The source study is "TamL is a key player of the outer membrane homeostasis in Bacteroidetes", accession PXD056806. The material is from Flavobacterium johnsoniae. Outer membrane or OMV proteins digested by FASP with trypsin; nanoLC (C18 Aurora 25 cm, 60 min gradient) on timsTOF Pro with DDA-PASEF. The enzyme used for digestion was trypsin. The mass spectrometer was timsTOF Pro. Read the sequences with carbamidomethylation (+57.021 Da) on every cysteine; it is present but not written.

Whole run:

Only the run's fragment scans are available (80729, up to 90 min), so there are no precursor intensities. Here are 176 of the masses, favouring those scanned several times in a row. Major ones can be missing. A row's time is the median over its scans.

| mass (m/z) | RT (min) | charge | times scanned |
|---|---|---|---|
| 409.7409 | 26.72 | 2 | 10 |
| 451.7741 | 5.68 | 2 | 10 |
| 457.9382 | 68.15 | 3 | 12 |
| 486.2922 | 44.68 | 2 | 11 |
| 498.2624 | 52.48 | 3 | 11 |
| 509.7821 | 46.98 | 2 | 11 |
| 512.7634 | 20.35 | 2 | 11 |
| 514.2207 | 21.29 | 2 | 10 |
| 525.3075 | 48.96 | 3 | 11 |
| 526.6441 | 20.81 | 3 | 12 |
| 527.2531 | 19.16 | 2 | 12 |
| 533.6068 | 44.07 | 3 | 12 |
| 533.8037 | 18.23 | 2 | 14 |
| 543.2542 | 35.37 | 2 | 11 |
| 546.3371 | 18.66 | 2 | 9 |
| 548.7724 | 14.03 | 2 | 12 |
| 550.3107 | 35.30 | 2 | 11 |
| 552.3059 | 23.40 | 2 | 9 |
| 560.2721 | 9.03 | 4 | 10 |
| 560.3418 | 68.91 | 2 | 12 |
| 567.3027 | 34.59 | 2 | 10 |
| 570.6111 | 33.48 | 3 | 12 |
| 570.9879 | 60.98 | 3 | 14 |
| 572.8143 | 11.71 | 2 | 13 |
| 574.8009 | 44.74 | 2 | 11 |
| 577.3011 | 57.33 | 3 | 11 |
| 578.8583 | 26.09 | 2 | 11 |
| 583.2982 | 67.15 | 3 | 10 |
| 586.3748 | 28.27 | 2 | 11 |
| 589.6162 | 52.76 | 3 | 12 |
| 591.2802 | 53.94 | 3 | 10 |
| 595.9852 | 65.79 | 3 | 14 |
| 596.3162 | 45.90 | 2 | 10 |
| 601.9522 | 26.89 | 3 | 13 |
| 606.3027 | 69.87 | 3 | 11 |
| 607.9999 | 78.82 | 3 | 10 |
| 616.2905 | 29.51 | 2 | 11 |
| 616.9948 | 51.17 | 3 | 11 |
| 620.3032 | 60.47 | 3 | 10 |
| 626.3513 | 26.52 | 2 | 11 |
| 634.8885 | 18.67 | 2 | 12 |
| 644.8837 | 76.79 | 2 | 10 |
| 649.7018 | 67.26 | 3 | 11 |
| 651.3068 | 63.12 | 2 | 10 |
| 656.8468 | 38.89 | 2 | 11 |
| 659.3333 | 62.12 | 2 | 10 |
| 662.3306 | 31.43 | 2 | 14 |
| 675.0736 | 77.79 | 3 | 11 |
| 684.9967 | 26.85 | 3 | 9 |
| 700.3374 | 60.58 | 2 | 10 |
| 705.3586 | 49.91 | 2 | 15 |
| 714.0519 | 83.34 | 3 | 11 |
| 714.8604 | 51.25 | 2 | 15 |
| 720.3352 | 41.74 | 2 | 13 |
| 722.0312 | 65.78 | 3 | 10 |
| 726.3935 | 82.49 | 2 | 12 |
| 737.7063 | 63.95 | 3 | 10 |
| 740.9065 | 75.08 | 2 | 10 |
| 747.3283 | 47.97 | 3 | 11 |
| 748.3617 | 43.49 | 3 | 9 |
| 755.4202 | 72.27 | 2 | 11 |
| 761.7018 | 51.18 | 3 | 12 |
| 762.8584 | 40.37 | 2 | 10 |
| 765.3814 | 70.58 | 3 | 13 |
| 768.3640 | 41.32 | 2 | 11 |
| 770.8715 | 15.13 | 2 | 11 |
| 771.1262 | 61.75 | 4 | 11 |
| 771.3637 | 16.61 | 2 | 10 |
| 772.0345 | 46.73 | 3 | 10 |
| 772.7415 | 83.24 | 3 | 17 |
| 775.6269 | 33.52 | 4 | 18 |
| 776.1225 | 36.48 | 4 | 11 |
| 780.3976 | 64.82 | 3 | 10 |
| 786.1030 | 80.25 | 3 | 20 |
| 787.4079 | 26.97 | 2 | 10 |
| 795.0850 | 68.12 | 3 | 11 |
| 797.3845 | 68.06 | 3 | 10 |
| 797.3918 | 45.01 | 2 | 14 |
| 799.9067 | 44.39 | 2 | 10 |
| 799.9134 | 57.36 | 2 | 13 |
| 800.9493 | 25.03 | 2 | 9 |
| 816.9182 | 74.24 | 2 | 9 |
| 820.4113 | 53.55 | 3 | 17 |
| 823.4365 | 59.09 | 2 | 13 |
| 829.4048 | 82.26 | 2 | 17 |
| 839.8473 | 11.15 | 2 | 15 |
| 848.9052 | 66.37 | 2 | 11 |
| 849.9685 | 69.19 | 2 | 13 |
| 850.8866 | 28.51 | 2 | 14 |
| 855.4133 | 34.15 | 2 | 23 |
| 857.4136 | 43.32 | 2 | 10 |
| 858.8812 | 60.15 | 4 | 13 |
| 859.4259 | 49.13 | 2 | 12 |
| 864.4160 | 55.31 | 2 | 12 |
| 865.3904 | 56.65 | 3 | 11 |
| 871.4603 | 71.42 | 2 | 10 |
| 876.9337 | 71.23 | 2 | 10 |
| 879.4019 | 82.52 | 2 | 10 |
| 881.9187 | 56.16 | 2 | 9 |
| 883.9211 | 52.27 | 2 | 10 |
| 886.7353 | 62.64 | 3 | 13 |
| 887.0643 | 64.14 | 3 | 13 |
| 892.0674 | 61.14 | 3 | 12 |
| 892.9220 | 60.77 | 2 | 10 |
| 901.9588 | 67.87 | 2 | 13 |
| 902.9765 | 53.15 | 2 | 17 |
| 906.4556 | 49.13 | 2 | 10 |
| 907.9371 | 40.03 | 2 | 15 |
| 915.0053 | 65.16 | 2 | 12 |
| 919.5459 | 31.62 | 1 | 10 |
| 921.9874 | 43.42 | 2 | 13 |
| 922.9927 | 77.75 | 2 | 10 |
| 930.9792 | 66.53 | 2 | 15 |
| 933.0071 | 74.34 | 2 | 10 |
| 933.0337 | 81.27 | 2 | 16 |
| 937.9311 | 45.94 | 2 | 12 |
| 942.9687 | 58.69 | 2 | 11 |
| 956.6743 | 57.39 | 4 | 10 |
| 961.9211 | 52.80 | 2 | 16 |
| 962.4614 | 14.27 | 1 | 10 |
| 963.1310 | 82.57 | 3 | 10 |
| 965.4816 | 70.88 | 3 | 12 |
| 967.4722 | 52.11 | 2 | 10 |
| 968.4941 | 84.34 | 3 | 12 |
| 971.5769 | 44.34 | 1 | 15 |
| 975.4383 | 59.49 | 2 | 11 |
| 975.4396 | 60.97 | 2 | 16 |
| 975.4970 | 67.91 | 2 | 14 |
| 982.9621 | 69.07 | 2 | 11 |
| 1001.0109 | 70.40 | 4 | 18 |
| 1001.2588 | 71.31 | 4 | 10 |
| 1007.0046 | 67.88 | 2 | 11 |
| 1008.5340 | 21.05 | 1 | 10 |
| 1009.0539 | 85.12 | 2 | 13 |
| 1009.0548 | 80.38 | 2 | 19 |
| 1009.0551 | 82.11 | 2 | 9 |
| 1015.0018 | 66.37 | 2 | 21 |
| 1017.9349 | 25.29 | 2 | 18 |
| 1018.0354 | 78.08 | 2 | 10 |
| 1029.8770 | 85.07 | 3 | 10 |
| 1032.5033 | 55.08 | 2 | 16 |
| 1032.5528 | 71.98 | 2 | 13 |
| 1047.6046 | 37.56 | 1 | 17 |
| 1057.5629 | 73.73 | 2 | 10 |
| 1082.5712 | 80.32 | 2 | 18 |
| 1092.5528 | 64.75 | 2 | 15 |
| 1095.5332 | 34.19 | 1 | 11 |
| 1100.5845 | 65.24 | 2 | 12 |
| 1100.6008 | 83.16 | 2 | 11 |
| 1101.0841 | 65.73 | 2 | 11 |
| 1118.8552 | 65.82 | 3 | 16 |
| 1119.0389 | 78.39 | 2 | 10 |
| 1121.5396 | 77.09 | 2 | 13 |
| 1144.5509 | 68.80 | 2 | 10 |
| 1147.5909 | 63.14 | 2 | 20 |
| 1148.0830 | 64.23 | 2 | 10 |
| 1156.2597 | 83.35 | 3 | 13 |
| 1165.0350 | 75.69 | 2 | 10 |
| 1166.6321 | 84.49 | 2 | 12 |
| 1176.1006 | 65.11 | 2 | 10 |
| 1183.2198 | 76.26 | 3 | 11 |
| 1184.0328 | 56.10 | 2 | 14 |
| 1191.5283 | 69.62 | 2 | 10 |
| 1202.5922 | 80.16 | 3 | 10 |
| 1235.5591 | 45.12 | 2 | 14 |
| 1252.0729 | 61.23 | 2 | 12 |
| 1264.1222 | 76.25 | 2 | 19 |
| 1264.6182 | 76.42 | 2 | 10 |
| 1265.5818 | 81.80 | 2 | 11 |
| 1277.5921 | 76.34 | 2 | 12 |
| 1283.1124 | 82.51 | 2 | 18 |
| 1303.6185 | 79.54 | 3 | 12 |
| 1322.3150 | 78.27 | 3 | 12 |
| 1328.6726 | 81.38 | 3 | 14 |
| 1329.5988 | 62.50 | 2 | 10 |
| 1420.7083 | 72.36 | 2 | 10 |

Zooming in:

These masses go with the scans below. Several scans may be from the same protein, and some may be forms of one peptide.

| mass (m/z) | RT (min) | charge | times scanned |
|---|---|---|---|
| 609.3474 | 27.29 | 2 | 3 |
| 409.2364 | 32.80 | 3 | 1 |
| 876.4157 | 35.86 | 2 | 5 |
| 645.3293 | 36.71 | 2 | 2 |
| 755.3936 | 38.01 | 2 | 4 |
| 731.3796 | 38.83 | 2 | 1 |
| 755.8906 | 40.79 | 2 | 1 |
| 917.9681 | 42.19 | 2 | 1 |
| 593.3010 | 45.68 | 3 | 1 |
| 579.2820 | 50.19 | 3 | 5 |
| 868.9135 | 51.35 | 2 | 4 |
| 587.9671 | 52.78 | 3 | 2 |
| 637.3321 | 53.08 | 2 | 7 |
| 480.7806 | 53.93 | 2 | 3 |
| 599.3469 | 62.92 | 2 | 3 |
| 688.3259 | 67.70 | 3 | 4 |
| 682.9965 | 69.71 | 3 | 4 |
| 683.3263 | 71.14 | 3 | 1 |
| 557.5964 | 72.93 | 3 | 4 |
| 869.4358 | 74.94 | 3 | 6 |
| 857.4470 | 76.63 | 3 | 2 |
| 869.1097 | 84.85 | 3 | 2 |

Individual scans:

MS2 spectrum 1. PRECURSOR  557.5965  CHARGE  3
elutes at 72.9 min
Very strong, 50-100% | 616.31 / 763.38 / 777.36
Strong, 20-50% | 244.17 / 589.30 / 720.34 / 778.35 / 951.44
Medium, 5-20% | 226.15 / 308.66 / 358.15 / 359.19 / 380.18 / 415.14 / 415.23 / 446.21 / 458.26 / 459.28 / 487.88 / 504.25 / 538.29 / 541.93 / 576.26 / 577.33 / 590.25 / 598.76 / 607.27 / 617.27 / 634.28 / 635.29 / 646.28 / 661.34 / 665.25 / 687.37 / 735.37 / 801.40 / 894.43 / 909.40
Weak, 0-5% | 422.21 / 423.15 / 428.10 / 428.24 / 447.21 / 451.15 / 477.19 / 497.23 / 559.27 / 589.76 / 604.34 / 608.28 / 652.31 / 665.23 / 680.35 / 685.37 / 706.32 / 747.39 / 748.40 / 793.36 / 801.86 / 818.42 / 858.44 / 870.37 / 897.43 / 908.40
Proposed peptides: {"KMGELGFMGMMVDPK": "secure"}
Source protein: Cyclohex-1-ene-1-carbonyl-CoA dehydrogenase (SAMN05444388_103441, A0A1M5LF86)
Peak annotations: 244.17 (y2), 308.66 (b6²⁺), 359.19 (y3), 380.18 (y7-H2O²⁺), 446.21 (b4), 451.15 (int(MGMM)), 458.26 (y4), 589.30 (y5), 598.76 (b11-NH3²⁺), 607.27 (b11²⁺), 616.31 (b6), 706.32 (y13²⁺), 720.34 (y6), 763.38 (b7), 777.36 (y7), 894.43 (b8), 908.40 (y8), 951.44 (b9)

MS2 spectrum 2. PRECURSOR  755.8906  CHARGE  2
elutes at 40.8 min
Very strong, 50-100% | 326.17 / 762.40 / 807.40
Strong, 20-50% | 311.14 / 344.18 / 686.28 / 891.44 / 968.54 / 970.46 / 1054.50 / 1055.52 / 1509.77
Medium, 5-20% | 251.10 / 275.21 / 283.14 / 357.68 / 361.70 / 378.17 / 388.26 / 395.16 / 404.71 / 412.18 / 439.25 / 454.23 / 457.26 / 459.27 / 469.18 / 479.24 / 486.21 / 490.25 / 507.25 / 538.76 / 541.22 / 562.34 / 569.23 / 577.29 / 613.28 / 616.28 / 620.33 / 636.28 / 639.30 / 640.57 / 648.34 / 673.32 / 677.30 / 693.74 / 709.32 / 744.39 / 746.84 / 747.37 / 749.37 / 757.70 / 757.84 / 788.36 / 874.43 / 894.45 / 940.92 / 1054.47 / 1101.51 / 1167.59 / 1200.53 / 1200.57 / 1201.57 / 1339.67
Proposed peptides: {"ITQ(+0.98)IYEGTSEIQK": "favoured"}
Source protein: Cyclohex-1-ene-1-carbonyl-CoA dehydrogenase (SAMN05444388_103441, A0A1M5LF86), if the peptide is right
Peak annotations: 326.17 (b3-H2O), 344.18 (b3), 388.26 (y3), 439.25 (b4-H2O), 457.26 (b4), 507.25 (int(TQ(+0.98)IY)), 620.33 (b5), 744.39 (y7-H2O), 747.37 (precursor-NH3²⁺), 749.37 (b6), 762.40 (y7), 874.43 (y8-NH3), 891.44 (y8), 1054.50 (y9), 1167.59 (y10)

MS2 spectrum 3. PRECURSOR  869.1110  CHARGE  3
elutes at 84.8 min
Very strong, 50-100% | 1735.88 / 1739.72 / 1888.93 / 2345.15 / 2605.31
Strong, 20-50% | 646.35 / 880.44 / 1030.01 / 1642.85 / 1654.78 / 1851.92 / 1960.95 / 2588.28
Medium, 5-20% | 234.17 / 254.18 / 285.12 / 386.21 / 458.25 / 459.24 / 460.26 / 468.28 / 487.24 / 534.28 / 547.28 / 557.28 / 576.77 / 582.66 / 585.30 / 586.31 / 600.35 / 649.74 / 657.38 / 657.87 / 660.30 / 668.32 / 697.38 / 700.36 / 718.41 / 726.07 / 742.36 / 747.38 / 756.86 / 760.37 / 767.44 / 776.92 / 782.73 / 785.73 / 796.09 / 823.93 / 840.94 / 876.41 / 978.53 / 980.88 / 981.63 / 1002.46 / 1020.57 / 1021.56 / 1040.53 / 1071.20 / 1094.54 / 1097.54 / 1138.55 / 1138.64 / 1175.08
Proposed peptides: {"LFASQVAMDTAVEAVQIHGGNGYVK": "probable"}
Source protein: Cyclohex-1-ene-1-carbonyl-CoA dehydrogenase (SAMN05444388_103441, A0A1M5LF86)
Peak annotations: 547.28 (b5), 586.31 (y11²⁺), 646.35 (b6), 700.36 (b7-NH3), 1030.01 (y20²⁺), 1642.85 (y16), 1888.93 (y18), 2345.15 (y23), 2605.31 (precursor)

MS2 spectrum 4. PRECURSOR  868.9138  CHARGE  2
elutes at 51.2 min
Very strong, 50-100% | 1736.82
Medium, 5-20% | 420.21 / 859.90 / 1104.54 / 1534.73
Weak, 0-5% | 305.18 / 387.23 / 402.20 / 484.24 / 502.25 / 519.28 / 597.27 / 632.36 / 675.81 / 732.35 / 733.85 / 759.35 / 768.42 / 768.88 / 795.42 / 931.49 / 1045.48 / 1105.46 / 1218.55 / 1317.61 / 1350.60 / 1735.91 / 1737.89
Proposed peptides: {"TTAIDMGDHYLVN(+0.98)GTK": "secure"}
Source protein: Cyclohex-1-ene-1-carbonyl-CoA dehydrogenase (SAMN05444388_103441, A0A1M5LF86)
Peak annotations: 305.18 (y3), 387.23 (b4), 402.20 (y4-H2O), 420.21 (y4), 484.24 (b5-H2O), 502.25 (b5), 519.28 (y5), 632.36 (y6), 675.81 (y12²⁺), 732.35 (y13²⁺), 759.35 (y14-NH3²⁺), 795.42 (y7), 859.90 (precursor-H2O²⁺), 1104.54 (y10), 1105.46 (b10), 1218.55 (b11), 1317.61 (b12), 1350.60 (y12), 1534.73 (y14), 1736.82 (precursor)

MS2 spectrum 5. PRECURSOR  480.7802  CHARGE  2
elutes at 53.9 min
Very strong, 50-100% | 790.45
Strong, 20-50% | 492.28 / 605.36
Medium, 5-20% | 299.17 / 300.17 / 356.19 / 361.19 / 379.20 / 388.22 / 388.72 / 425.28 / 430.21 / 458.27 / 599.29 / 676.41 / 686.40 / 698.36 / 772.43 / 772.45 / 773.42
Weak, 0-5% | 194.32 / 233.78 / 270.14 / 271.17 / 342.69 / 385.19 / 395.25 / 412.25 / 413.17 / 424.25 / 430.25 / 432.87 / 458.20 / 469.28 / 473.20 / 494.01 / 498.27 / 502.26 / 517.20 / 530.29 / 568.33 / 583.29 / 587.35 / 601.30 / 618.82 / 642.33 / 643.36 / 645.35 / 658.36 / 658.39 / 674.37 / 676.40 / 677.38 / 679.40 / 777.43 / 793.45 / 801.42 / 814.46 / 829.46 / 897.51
Proposed peptides: {"GINALIMTK": "secure"}
Source protein: Cyclohex-1-ene-1-carbonyl-CoA dehydrogenase (SAMN05444388_103441, A0A1M5LF86)
Peak annotations: 299.17 (int(INA)), 356.19 (b4), 361.19 (y3-H2O), 379.20 (y3), 412.25 (int(INAL)), 469.28 (b5), 492.28 (y4), 587.35 (y5-H2O), 605.36 (y5), 658.39 (y6-H2O), 676.41 (y6), 772.45 (y7-H2O), 773.42 (y7-NH3), 790.45 (y7), 814.46 (b8)

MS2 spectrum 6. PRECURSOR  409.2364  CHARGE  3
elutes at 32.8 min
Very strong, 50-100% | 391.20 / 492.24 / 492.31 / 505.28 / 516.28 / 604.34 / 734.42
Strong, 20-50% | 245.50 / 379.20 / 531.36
Proposed peptides: {"HKGINALIMTK": "uncertain"}
Source protein: Cyclohex-1-ene-1-carbonyl-CoA dehydrogenase (SAMN05444388_103441, A0A1M5LF86), if the peptide is right
Peak annotations: 379.20 (y3), 734.42 (b7)

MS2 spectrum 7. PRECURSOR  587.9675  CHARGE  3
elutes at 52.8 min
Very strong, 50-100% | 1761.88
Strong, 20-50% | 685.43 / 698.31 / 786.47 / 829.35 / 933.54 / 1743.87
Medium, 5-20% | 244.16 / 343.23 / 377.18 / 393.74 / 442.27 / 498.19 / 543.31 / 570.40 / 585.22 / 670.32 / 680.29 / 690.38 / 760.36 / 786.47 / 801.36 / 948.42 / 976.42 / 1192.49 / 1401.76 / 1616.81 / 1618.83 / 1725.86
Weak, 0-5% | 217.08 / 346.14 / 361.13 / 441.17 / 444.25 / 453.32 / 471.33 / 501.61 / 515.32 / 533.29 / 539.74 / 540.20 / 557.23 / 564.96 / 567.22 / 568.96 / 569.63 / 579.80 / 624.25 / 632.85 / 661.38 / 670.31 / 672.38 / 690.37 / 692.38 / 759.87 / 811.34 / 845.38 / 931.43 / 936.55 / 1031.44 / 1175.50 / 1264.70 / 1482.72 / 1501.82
Proposed peptides: {"GSDTHSLMFTDVKVPK": "secure"}
Source protein: Cyclohex-1-ene-1-carbonyl-CoA dehydrogenase (SAMN05444388_103441, A0A1M5LF86)
Peak annotations: 217.08 (int(DT)), 244.16 (y2), 343.23 (y3), 361.13 (b4), 393.74 (y7²⁺), 441.17 (int(SDTH)), 442.27 (int(DVKV)), 453.32 (y4-H2O), 471.33 (y4), 498.19 (b5), 557.23 (a6), 567.22 (b6-H2O), 568.96 (y15³⁺), 570.40 (y5), 585.22 (b6), 632.85 (y11²⁺), 670.31 (a7), 680.29 (b7-H2O), 685.43 (y6), 692.38 (y12-H2O²⁺), 698.31 (b7), 759.87 (b14²⁺), 786.47 (y7), 801.36 (a8), 811.34 (b8-H2O), 829.35 (b8), 933.54 (y8), 948.42 (a9), 976.42 (b9), 1192.49 (b11), 1264.70 (y11), 1401.76 (y12), 1761.88 (precursor)

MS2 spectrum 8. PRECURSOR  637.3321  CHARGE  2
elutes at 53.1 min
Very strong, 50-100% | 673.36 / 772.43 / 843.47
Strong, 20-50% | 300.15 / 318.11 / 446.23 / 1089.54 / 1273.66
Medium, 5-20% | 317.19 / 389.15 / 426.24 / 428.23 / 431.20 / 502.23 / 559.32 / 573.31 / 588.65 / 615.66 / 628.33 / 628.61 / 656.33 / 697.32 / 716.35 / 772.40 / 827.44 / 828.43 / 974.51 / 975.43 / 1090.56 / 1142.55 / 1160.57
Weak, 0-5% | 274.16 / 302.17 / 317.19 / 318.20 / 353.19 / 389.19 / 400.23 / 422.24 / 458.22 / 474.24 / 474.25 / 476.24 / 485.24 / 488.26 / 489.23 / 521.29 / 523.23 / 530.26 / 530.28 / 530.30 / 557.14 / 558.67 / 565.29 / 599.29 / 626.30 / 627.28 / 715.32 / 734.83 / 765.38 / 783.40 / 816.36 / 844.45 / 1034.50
Proposed peptides: {"LADMAVNIEAAR": "secure"}
Source protein: Cyclohex-1-ene-1-carbonyl-CoA dehydrogenase (SAMN05444388_103441, A0A1M5LF86)
Peak annotations: 300.15 (b3), 317.19 (y3), 318.11 (int(ADM)), 422.24 (y8²⁺), 428.23 (y4-H2O), 431.20 (b4), 446.23 (y4), 474.24 (a5), 502.23 (b5), 559.32 (y5), 628.33 (precursor-H2O²⁺), 656.33 (y6-NH3), 673.36 (y6), 697.32 (b7-H2O), 772.43 (y7), 828.43 (b8), 843.47 (y8), 974.51 (y9), 1089.54 (y10), 1142.55 (y11-H2O), 1160.57 (y11), 1273.66 (precursor)

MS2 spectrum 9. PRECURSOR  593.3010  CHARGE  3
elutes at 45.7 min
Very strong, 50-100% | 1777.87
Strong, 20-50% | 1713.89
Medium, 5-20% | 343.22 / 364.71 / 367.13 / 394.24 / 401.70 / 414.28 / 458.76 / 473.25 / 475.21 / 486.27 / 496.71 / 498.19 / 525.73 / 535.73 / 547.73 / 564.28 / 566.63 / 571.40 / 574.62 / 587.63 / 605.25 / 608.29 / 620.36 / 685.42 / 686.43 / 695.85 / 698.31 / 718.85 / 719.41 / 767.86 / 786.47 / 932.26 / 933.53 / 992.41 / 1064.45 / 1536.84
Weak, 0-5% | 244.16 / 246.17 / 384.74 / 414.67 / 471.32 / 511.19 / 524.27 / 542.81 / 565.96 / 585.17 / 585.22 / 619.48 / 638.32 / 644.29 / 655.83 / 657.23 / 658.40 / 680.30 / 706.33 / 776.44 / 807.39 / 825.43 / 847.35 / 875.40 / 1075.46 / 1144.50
Compared with scan 7, this peptide measures about 16.00 Da heavier. Recurring here: scan 7's b5, b6, b7, y2, y4, y6, y7 and y8. Shifted by that mass, divided by the ion's charge: scan 7's b9 to 992.41, b14²⁺ to 767.86.
Proposed peptides: {"GSDTHSLM(+15.99)FTDVKVPK": "secure"}
Source protein: Cyclohex-1-ene-1-carbonyl-CoA dehydrogenase (SAMN05444388_103441, A0A1M5LF86)
Peak annotations: 244.16 (y2), 343.22 (y6²⁺), 384.74 (y7-H2O²⁺), 458.76 (y8-NH3²⁺), 471.32 (y4), 496.71 (b9²⁺), 498.19 (b5), 585.22 (b6), 587.63 (precursor-NH3³⁺), 680.30 (b7-H2O), 685.42 (y6), 698.31 (b7), 767.86 (b14²⁺), 786.47 (y7), 807.39 (b15-H2O²⁺), 933.53 (y8), 992.41 (b9), 1075.46 (b10-H2O), 1777.87 (precursor)

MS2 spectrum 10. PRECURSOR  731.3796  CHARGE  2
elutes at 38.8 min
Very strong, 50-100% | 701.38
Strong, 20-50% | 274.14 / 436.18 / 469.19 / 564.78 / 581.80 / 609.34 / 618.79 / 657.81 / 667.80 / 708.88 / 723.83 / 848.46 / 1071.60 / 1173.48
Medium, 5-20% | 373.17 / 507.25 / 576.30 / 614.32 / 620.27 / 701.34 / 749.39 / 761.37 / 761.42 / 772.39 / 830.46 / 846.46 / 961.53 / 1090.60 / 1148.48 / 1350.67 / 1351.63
Proposed peptides: {"DEKQIFPTEQVK": "probable"}
Source protein: Cyclohex-1-ene-1-carbonyl-CoA dehydrogenase (SAMN05444388_103441, A0A1M5LF86)
Peak annotations: 373.17 (b3), 609.34 (y10²⁺), 614.32 (b5), 701.38 (y6), 761.37 (b6), 848.46 (y7), 961.53 (y8), 1071.60 (y9-H2O)

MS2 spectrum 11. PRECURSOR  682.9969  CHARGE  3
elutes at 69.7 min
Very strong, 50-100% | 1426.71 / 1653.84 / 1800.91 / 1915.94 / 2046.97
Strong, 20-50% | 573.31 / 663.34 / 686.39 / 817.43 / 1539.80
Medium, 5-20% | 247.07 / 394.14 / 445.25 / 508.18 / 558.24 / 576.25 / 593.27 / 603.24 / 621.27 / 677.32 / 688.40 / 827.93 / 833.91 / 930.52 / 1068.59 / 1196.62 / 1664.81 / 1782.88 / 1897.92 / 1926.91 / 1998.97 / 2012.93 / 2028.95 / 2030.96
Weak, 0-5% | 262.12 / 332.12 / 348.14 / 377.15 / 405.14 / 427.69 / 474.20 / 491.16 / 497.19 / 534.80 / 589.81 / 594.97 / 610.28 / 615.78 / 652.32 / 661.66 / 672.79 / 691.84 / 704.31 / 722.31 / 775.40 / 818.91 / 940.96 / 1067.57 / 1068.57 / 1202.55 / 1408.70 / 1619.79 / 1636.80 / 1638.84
Proposed peptides: {"MDFNLTEEHLMIQQAAR": "secure"}
Source protein: Cyclohex-1-ene-1-carbonyl-CoA dehydrogenase (SAMN05444388_103441, A0A1M5LF86)
Peak annotations: 247.07 (b2), 262.12 (int(FN)), 377.15 (int(DFN)), 394.14 (b3), 445.25 (y4), 491.16 (b4-NH3), 508.18 (b4), 573.31 (y5), 589.81 (y10-H2O²⁺), 593.27 (a5), 615.78 (b10²⁺), 621.27 (b5), 663.34 (y11²⁺), 672.79 (b11-NH3²⁺), 677.32 (precursor-NH3³⁺), 686.39 (y6), 704.31 (b6-H2O), 722.31 (b6), 817.43 (y7), 818.91 (y14-NH3²⁺), 930.52 (y8), 1067.57 (y9), 1068.57 (y9 iso1), 1196.62 (y10), 1408.70 (y12-H2O), 1426.71 (y12), 1539.80 (y13), 1636.80 (y14-NH3), 1653.84 (y14), 1782.88 (y15-H2O), 1800.91 (y15), 1897.92 (y16-H2O), 1915.94 (y16), 2046.97 (precursor)

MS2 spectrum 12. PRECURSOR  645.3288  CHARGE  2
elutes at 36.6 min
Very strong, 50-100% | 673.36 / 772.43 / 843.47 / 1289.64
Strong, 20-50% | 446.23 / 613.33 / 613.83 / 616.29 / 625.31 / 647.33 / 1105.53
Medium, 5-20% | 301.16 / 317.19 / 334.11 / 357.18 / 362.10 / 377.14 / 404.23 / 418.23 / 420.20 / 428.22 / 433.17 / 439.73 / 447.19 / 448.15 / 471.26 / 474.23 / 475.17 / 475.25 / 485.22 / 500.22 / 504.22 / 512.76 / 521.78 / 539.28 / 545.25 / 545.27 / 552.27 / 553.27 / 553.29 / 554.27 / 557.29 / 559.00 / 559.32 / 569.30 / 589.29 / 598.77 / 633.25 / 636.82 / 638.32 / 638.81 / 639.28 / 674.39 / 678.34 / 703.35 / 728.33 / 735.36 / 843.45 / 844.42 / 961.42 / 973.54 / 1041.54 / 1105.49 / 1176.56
Against scan 8, the neutral mass is about 15.99 Da heavier. Recurring here: scan 8's y3, y4, y5, y6, y7 and y8. Moved by the same mass: that scan's b4 to 447.19, b8 to 844.42, y10 to 1105.53, y11 to 1176.56.
Proposed peptides: {"LADM(+15.99)AVNIEAAR": "secure"}
Source protein: Cyclohex-1-ene-1-carbonyl-CoA dehydrogenase (SAMN05444388_103441, A0A1M5LF86)
Peak annotations: 317.19 (y3), 334.11 (int(ADM(+15.99))), 357.18 (int(NIE)), 428.22 (y4-H2O), 433.17 (int(DM(+15.99)AV)), 446.23 (y4), 447.19 (b4), 500.22 (b5-H2O), 553.27 (y10²⁺), 553.29 (b6-CH4SO), 559.32 (y5), 613.33 (precursor-CH4SO²⁺), 636.82 (precursor-NH3²⁺), 673.36 (y6), 772.43 (y7), 843.47 (y8), 844.42 (b8), 1105.53 (y10), 1176.56 (y11), 1289.64 (precursor)

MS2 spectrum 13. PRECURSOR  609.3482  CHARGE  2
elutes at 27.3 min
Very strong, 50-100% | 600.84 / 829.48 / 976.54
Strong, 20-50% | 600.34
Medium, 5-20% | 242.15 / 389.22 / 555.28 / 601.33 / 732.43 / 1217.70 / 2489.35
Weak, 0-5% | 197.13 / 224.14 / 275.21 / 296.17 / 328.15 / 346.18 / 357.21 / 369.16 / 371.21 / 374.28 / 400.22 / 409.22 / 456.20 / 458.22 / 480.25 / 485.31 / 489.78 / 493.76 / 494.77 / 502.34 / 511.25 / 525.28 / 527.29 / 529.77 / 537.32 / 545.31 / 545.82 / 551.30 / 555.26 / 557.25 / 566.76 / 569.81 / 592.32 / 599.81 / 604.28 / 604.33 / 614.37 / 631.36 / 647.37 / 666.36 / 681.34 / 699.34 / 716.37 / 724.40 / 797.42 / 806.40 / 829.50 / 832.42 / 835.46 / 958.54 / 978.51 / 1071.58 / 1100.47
Proposed peptides: {"QIFPTEQVKK": "secure"}
Source protein: Cyclohex-1-ene-1-carbonyl-CoA dehydrogenase (SAMN05444388_103441, A0A1M5LF86)
Peak annotations: 224.14 (b2-H2O), 242.15 (b2), 275.21 (y2), 371.21 (b3-H2O), 374.28 (y3), 389.22 (b3), 458.22 (int(TEQV)), 485.31 (y4-NH3), 502.34 (y4), 527.29 (b9-H2O²⁺), 545.31 (y9²⁺), 545.82 (y9²⁺ iso1), 555.28 (int(PTEQV)), 600.34 (precursor-H2O²⁺), 600.84 (precursor-NH3²⁺), 699.34 (b6-NH3), 716.37 (b6), 732.43 (y6), 829.48 (y7), 958.54 (y8-H2O), 976.54 (y8), 1071.58 (b9)

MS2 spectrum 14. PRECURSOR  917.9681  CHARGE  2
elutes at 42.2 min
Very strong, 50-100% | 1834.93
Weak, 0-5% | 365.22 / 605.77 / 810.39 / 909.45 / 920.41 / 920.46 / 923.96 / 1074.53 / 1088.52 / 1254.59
Proposed peptides: {"KAFGTEICNHQAIAFK": "uncertain"}
Source protein: Cyclohex-1-ene-1-carbonyl-CoA dehydrogenase (SAMN05444388_103441, A0A1M5LF86), if the peptide is right
Peak annotations: 365.22 (y3), 909.45 (precursor-NH3²⁺), 1088.52 (y9), 1834.93 (precursor)

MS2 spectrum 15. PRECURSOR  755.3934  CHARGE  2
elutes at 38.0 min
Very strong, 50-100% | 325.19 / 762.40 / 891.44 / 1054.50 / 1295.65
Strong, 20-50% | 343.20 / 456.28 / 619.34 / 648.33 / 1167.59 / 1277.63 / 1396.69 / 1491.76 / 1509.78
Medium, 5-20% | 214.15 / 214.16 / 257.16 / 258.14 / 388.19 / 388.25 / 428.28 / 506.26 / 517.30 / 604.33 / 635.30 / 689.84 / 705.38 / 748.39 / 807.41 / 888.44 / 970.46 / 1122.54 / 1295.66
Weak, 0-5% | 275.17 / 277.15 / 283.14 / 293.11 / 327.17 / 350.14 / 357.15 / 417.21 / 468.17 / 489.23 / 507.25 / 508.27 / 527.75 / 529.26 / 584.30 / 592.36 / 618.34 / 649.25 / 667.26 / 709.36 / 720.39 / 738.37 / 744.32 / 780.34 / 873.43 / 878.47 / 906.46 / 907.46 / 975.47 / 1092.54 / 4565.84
Proposed peptides: {"ITQIYEGTSEIQK": "secure"}
Source protein: Cyclohex-1-ene-1-carbonyl-CoA dehydrogenase (SAMN05444388_103441, A0A1M5LF86)
Peak annotations: 258.14 (y2-NH3), 275.17 (y2), 293.11 (int(YE)), 325.19 (b3-H2O), 343.20 (b3), 350.14 (int(YEG)), 388.25 (y3), 428.28 (a4), 456.28 (b4), 506.26 (int(TQIY)), 517.30 (y4), 527.75 (y9²⁺), 584.30 (y10²⁺), 604.33 (y5), 619.34 (b5), 648.33 (y11²⁺), 689.84 (y12-H2O²⁺), 705.38 (y6), 720.39 (a6), 748.39 (b6), 762.40 (y7), 873.43 (y8-H2O), 888.44 (b8-H2O), 891.44 (y8), 906.46 (b8), 975.47 (b9-H2O), 1054.50 (y9), 1122.54 (b10), 1167.59 (y10), 1277.63 (y11-H2O), 1295.65 (y11), 1396.69 (y12), 1509.78 (precursor)

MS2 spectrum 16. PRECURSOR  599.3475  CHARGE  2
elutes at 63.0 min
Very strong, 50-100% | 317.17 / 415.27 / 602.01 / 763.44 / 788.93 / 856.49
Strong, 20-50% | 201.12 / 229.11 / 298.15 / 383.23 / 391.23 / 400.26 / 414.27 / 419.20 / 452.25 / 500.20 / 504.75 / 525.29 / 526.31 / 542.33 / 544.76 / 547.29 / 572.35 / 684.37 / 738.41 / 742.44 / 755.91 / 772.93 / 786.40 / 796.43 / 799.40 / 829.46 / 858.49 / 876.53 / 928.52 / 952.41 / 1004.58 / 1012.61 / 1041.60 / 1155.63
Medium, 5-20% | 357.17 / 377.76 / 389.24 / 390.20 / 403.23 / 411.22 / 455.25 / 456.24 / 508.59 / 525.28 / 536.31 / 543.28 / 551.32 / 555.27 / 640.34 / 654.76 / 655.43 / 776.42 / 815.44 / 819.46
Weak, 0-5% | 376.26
Proposed peptides: {"DILNSIQPGIK": "probable"}
Source protein: DUF937 domain-containing protein (SAMN05444388_101562, A0A1M5GUL2)
Peak annotations: 414.27 (y4), 456.24 (b4), 525.29 (y5-NH3), 542.33 (y5), 543.28 (b5), 655.43 (y6), 742.44 (y7), 856.49 (y8)

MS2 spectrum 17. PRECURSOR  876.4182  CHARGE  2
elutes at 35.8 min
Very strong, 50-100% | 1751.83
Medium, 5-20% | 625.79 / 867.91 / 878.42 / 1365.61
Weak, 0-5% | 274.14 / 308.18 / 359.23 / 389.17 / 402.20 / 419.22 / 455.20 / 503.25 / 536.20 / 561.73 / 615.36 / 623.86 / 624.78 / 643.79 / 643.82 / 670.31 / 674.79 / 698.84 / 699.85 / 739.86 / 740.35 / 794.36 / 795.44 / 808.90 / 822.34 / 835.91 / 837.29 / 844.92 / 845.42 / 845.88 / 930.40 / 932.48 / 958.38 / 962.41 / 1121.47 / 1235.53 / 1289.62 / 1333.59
Proposed peptides: {"TTAIDM(+15.99)GDHYLVNGTK": "probable"}
Source protein: Cyclohex-1-ene-1-carbonyl-CoA dehydrogenase (SAMN05444388_103441, A0A1M5LF86)
Peak annotations: 274.14 (b3), 402.20 (y4-NH3), 625.79 (y11²⁺), 674.79 (y12-NH3²⁺), 739.86 (y13²⁺), 794.36 (b15-H2O²⁺), 867.91 (precursor-NH3²⁺), 930.40 (a9), 958.38 (b9), 1121.47 (b10), 1333.59 (b12), 1365.61 (y12), 1751.83 (precursor)

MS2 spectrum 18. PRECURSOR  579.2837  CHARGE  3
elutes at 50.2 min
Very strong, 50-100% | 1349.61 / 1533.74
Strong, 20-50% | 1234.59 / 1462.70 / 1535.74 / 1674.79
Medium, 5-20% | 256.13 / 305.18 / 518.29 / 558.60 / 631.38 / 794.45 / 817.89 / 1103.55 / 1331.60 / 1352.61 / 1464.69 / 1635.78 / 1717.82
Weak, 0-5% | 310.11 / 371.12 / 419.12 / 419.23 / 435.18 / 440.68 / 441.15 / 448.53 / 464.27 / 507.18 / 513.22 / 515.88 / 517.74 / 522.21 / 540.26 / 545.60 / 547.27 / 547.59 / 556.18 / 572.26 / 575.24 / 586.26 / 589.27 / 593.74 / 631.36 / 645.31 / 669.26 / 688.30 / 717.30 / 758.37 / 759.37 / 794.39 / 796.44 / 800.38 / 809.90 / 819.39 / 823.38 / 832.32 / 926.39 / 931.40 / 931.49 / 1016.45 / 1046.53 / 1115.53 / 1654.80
Against scan 4, the neutral mass is about 0.98 Da lighter. Recurring here: that scan's y3. Shifted by that mass: that scan's y4 to 419.23, y5 to 518.29, y6 to 631.38, y7 to 794.45, y10 to 1103.55.
Proposed peptides: {"TTAIDMGDHYLVNGTK": "secure"}
Source protein: Cyclohex-1-ene-1-carbonyl-CoA dehydrogenase (SAMN05444388_103441, A0A1M5LF86)
Peak annotations: 256.13 (b3-H2O), 305.18 (y3), 310.11 (int(GDH)), 419.12 (int(DMGD)), 419.23 (y4), 441.15 (int(MGDH)), 518.29 (y5), 545.60 (y15³⁺), 631.38 (y6), 758.37 (y14-H2O²⁺), 794.45 (y7), 817.89 (y15²⁺), 931.49 (y8), 1046.53 (y9), 1103.55 (y10), 1234.59 (y11), 1331.60 (y12-H2O), 1349.61 (y12), 1462.70 (y13), 1533.74 (y14)

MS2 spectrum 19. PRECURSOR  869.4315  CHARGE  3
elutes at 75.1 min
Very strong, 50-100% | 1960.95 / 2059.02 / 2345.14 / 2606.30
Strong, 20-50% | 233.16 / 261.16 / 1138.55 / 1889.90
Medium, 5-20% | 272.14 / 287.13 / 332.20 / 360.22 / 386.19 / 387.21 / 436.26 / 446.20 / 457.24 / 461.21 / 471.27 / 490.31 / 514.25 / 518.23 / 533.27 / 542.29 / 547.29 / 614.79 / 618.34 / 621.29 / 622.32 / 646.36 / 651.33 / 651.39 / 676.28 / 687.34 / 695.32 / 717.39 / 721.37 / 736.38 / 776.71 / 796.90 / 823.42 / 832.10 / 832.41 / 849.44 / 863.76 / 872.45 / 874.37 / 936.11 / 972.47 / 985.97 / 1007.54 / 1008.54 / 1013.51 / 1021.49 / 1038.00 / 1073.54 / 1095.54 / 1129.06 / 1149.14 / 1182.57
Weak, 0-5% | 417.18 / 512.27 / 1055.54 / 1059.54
Relative to scan 3, this peptide measures about 0.96 Da heavier. The peaks in common include scan 3's b5 and b6. Shifted by that mass: scan 3's y18 to 1889.90.
Proposed peptides: {"LFASQVAMDTAVEAVQIHGGN(+0.98)GYVK": "uncertain", "LFASQVAMDTAVEAVQ(+0.98)IHGGNGYVK": "outside chance"}
Source protein: Cyclohex-1-ene-1-carbonyl-CoA dehydrogenase (SAMN05444388_103441, A0A1M5LF86), if the peptide is right
Peak annotations, assuming the first: 233.16 (a2), 261.16 (b2), 287.13 (int(ASQ)), 332.20 (b3), 417.18 (int(VAMD)), 547.29 (b5), 621.29 (y6-NH3), 622.32 (y12²⁺), 646.36 (b6), 717.39 (b7), 736.38 (y14²⁺), 863.76 (precursor-NH3³⁺), 972.47 (y19-NH3²⁺), 1013.51 (b20²⁺), 1021.49 (y20-H2O²⁺), 1073.54 (y10), 1129.06 (y22-H2O²⁺), 1889.90 (y18), 1960.95 (y19), 2606.30 (precursor)

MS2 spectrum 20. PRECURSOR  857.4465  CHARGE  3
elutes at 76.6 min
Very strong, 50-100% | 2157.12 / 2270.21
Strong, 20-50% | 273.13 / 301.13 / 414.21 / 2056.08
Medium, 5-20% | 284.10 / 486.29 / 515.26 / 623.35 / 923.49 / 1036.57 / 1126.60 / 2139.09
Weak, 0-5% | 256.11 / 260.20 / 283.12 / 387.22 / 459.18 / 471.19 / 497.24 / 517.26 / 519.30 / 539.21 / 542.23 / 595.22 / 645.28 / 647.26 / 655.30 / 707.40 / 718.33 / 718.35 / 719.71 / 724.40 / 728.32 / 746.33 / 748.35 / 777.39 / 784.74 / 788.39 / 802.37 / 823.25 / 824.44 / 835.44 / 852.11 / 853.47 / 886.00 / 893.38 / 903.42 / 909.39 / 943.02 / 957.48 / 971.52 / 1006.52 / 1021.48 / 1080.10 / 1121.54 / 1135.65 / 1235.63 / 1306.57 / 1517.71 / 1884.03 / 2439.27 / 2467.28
Proposed peptides: {"NWITNGN(+0.98)TASVYLVIAQTHPELK": "uncertain", "NWITN(+0.98)GNTASVYLVIAQTHPELK": "outside chance"}
Source protein: Cyclohex-1-ene-1-carbonyl-CoA dehydrogenase (SAMN05444388_103441, A0A1M5LF86), if the peptide is right
Peak annotations, assuming the first: 260.20 (y2), 273.13 (a2), 283.12 (b2-H2O), 284.10 (b2-NH3), 301.13 (b2), 414.21 (b3), 486.29 (y4), 497.24 (b4-H2O), 515.26 (b4), 623.35 (y5), 719.71 (y20³⁺), 724.40 (y6), 835.44 (y7-NH3), 923.49 (y8), 943.02 (y17²⁺), 971.52 (y18²⁺), 1036.57 (y9), 1126.60 (y21-H2O²⁺), 1135.65 (y10), 1517.71 (b14-NH3), 2056.08 (y19), 2139.09 (y20-H2O), 2157.12 (y20), 2270.21 (y21), 2439.27 (y22-NH3)

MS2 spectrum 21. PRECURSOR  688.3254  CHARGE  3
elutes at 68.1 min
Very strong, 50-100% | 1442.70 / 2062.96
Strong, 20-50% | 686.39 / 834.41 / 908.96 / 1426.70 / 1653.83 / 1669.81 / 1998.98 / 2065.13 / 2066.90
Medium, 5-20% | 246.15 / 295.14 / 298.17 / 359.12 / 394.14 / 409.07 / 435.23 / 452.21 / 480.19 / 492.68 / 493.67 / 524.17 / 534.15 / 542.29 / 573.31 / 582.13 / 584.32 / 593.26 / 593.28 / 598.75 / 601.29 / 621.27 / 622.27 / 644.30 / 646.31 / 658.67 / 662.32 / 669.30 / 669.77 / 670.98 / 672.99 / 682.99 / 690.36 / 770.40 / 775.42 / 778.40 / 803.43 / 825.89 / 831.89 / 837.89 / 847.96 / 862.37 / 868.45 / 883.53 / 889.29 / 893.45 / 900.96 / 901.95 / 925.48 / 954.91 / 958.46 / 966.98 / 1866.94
Against scan 11, this peptide measures about 15.99 Da heavier. Shared peaks include scan 11's b3, b5, y5 and y6. Shifted by that mass: that scan's y12 to 1442.70, y14 to 1669.81.
Proposed peptides: {"MDFNLTEEHLM(+15.99)IQQAAR": "secure"}
Source protein: Cyclohex-1-ene-1-carbonyl-CoA dehydrogenase (SAMN05444388_103441, A0A1M5LF86)
Peak annotations: 246.15 (y2), 394.14 (b3), 542.29 (y9²⁺), 573.31 (y5), 621.27 (b5), 662.32 (y11-H2O²⁺), 686.39 (y6), 778.40 (y13²⁺), 908.96 (y15²⁺), 1442.70 (y12), 1669.81 (y14), 2062.96 (precursor)

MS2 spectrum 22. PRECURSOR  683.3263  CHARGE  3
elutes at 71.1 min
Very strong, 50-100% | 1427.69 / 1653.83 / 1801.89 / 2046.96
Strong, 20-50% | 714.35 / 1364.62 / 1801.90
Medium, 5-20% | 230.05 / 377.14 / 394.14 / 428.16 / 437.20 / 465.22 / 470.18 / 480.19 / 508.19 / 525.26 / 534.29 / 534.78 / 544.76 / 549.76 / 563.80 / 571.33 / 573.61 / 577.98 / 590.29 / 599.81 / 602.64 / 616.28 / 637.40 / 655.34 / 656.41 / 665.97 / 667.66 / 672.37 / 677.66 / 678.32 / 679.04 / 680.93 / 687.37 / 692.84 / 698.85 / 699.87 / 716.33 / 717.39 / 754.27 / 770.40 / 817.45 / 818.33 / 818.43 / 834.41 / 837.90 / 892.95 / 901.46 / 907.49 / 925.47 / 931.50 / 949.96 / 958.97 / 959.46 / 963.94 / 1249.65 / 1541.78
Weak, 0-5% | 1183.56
Against scan 11, this peptide measures about 0.99 Da heavier. Recurring here: scan 11's b3 and b4. Shifted by that mass: that scan's y6 to 687.37, y7 to 818.43, y8 to 931.50, y12 to 1427.69, y15 to 1801.89.
Proposed peptides: {"MDFNLTEEHLMIQQ(+0.98)AAR": "uncertain", "MDFNLTEEHLMIQ(+0.98)QAAR": "uncertain"}
Source protein: Cyclohex-1-ene-1-carbonyl-CoA dehydrogenase (SAMN05444388_103441, A0A1M5LF86)
Peak annotations, assuming the first: 394.14 (b3), 480.19 (a4), 508.19 (b4), 534.78 (y9²⁺), 687.37 (y6), 714.35 (y12²⁺), 818.43 (y7), 892.95 (y15-NH3²⁺), 901.46 (y15²⁺), 931.50 (y8), 949.96 (y16-H2O²⁺), 958.97 (y16²⁺), 1427.69 (y12), 1801.89 (y15)

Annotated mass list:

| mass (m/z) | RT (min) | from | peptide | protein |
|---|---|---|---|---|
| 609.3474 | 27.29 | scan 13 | QIFPTEQVKK | Cyclohex-1-ene-1-carbonyl-CoA dehydrogenase (A0A1M5LF86) |
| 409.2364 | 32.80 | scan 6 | HKGINALIMTK (uncertain) | Cyclohex-1-ene-1-carbonyl-CoA dehydrogenase (A0A1M5LF86), if the peptide is right |
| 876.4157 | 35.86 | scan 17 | TTAIDM(+15.99)GDHYLVNGTK | Cyclohex-1-ene-1-carbonyl-CoA dehydrogenase (A0A1M5LF86) |
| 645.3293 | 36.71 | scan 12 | LADM(+15.99)AVNIEAAR | Cyclohex-1-ene-1-carbonyl-CoA dehydrogenase (A0A1M5LF86) |
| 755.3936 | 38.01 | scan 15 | ITQIYEGTSEIQK | Cyclohex-1-ene-1-carbonyl-CoA dehydrogenase (A0A1M5LF86) |
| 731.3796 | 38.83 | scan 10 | DEKQIFPTEQVK | Cyclohex-1-ene-1-carbonyl-CoA dehydrogenase (A0A1M5LF86) |
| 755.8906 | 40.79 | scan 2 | ITQ(+0.98)IYEGTSEIQK (uncertain) | Cyclohex-1-ene-1-carbonyl-CoA dehydrogenase (A0A1M5LF86), if the peptide is right |
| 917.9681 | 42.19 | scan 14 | KAFGTEICNHQAIAFK (uncertain) | Cyclohex-1-ene-1-carbonyl-CoA dehydrogenase (A0A1M5LF86), if the peptide is right |
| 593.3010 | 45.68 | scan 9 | GSDTHSLM(+15.99)FTDVKVPK | Cyclohex-1-ene-1-carbonyl-CoA dehydrogenase (A0A1M5LF86) |
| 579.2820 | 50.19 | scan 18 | TTAIDMGDHYLVNGTK | Cyclohex-1-ene-1-carbonyl-CoA dehydrogenase (A0A1M5LF86) |
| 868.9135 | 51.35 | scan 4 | TTAIDMGDHYLVN(+0.98)GTK | Cyclohex-1-ene-1-carbonyl-CoA dehydrogenase (A0A1M5LF86) |
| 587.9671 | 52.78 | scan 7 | GSDTHSLMFTDVKVPK | Cyclohex-1-ene-1-carbonyl-CoA dehydrogenase (A0A1M5LF86) |
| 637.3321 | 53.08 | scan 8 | LADMAVNIEAAR | Cyclohex-1-ene-1-carbonyl-CoA dehydrogenase (A0A1M5LF86) |
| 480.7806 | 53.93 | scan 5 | GINALIMTK | Cyclohex-1-ene-1-carbonyl-CoA dehydrogenase (A0A1M5LF86) |
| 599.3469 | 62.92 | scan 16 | DILNSIQPGIK | DUF937 domain-containing protein (A0A1M5GUL2) |
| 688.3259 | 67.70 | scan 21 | MDFNLTEEHLM(+15.99)IQQAAR | Cyclohex-1-ene-1-carbonyl-CoA dehydrogenase (A0A1M5LF86) |
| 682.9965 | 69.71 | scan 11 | MDFNLTEEHLMIQQAAR | Cyclohex-1-ene-1-carbonyl-CoA dehydrogenase (A0A1M5LF86) |
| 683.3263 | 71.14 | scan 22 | MDFNLTEEHLMIQQ(+0.98)AAR (site uncertain) | Cyclohex-1-ene-1-carbonyl-CoA dehydrogenase (A0A1M5LF86) |
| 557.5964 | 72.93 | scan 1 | KMGELGFMGMMVDPK | Cyclohex-1-ene-1-carbonyl-CoA dehydrogenase (A0A1M5LF86) |
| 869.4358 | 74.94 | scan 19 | LFASQVAMDTAVEAVQIHGGN(+0.98)GYVK (uncertain) | Cyclohex-1-ene-1-carbonyl-CoA dehydrogenase (A0A1M5LF86), if the peptide is right |
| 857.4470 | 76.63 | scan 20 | NWITNGN(+0.98)TASVYLVIAQTHPELK (uncertain) | Cyclohex-1-ene-1-carbonyl-CoA dehydrogenase (A0A1M5LF86), if the peptide is right |
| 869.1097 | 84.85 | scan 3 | LFASQVAMDTAVEAVQIHGGNGYVK | Cyclohex-1-ene-1-carbonyl-CoA dehydrogenase (A0A1M5LF86) |

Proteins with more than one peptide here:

- Scans 1, 3, 4, 5, 7, 8, 9, 10, 11, 12, 13, 15, 17, 18, 21 and 22: 10 peptides of Cyclohex-1-ene-1-carbonyl-CoA dehydrogenase (SAMN05444388_103441, A0A1M5LF86). These scans cover residues 1-17, 32-58, 139-154, 180-188, 206-221, 285-296, 321-345 and 358-370 of its 380 residues. Scans 2, 6, 14, 19 and 20 may belong here too.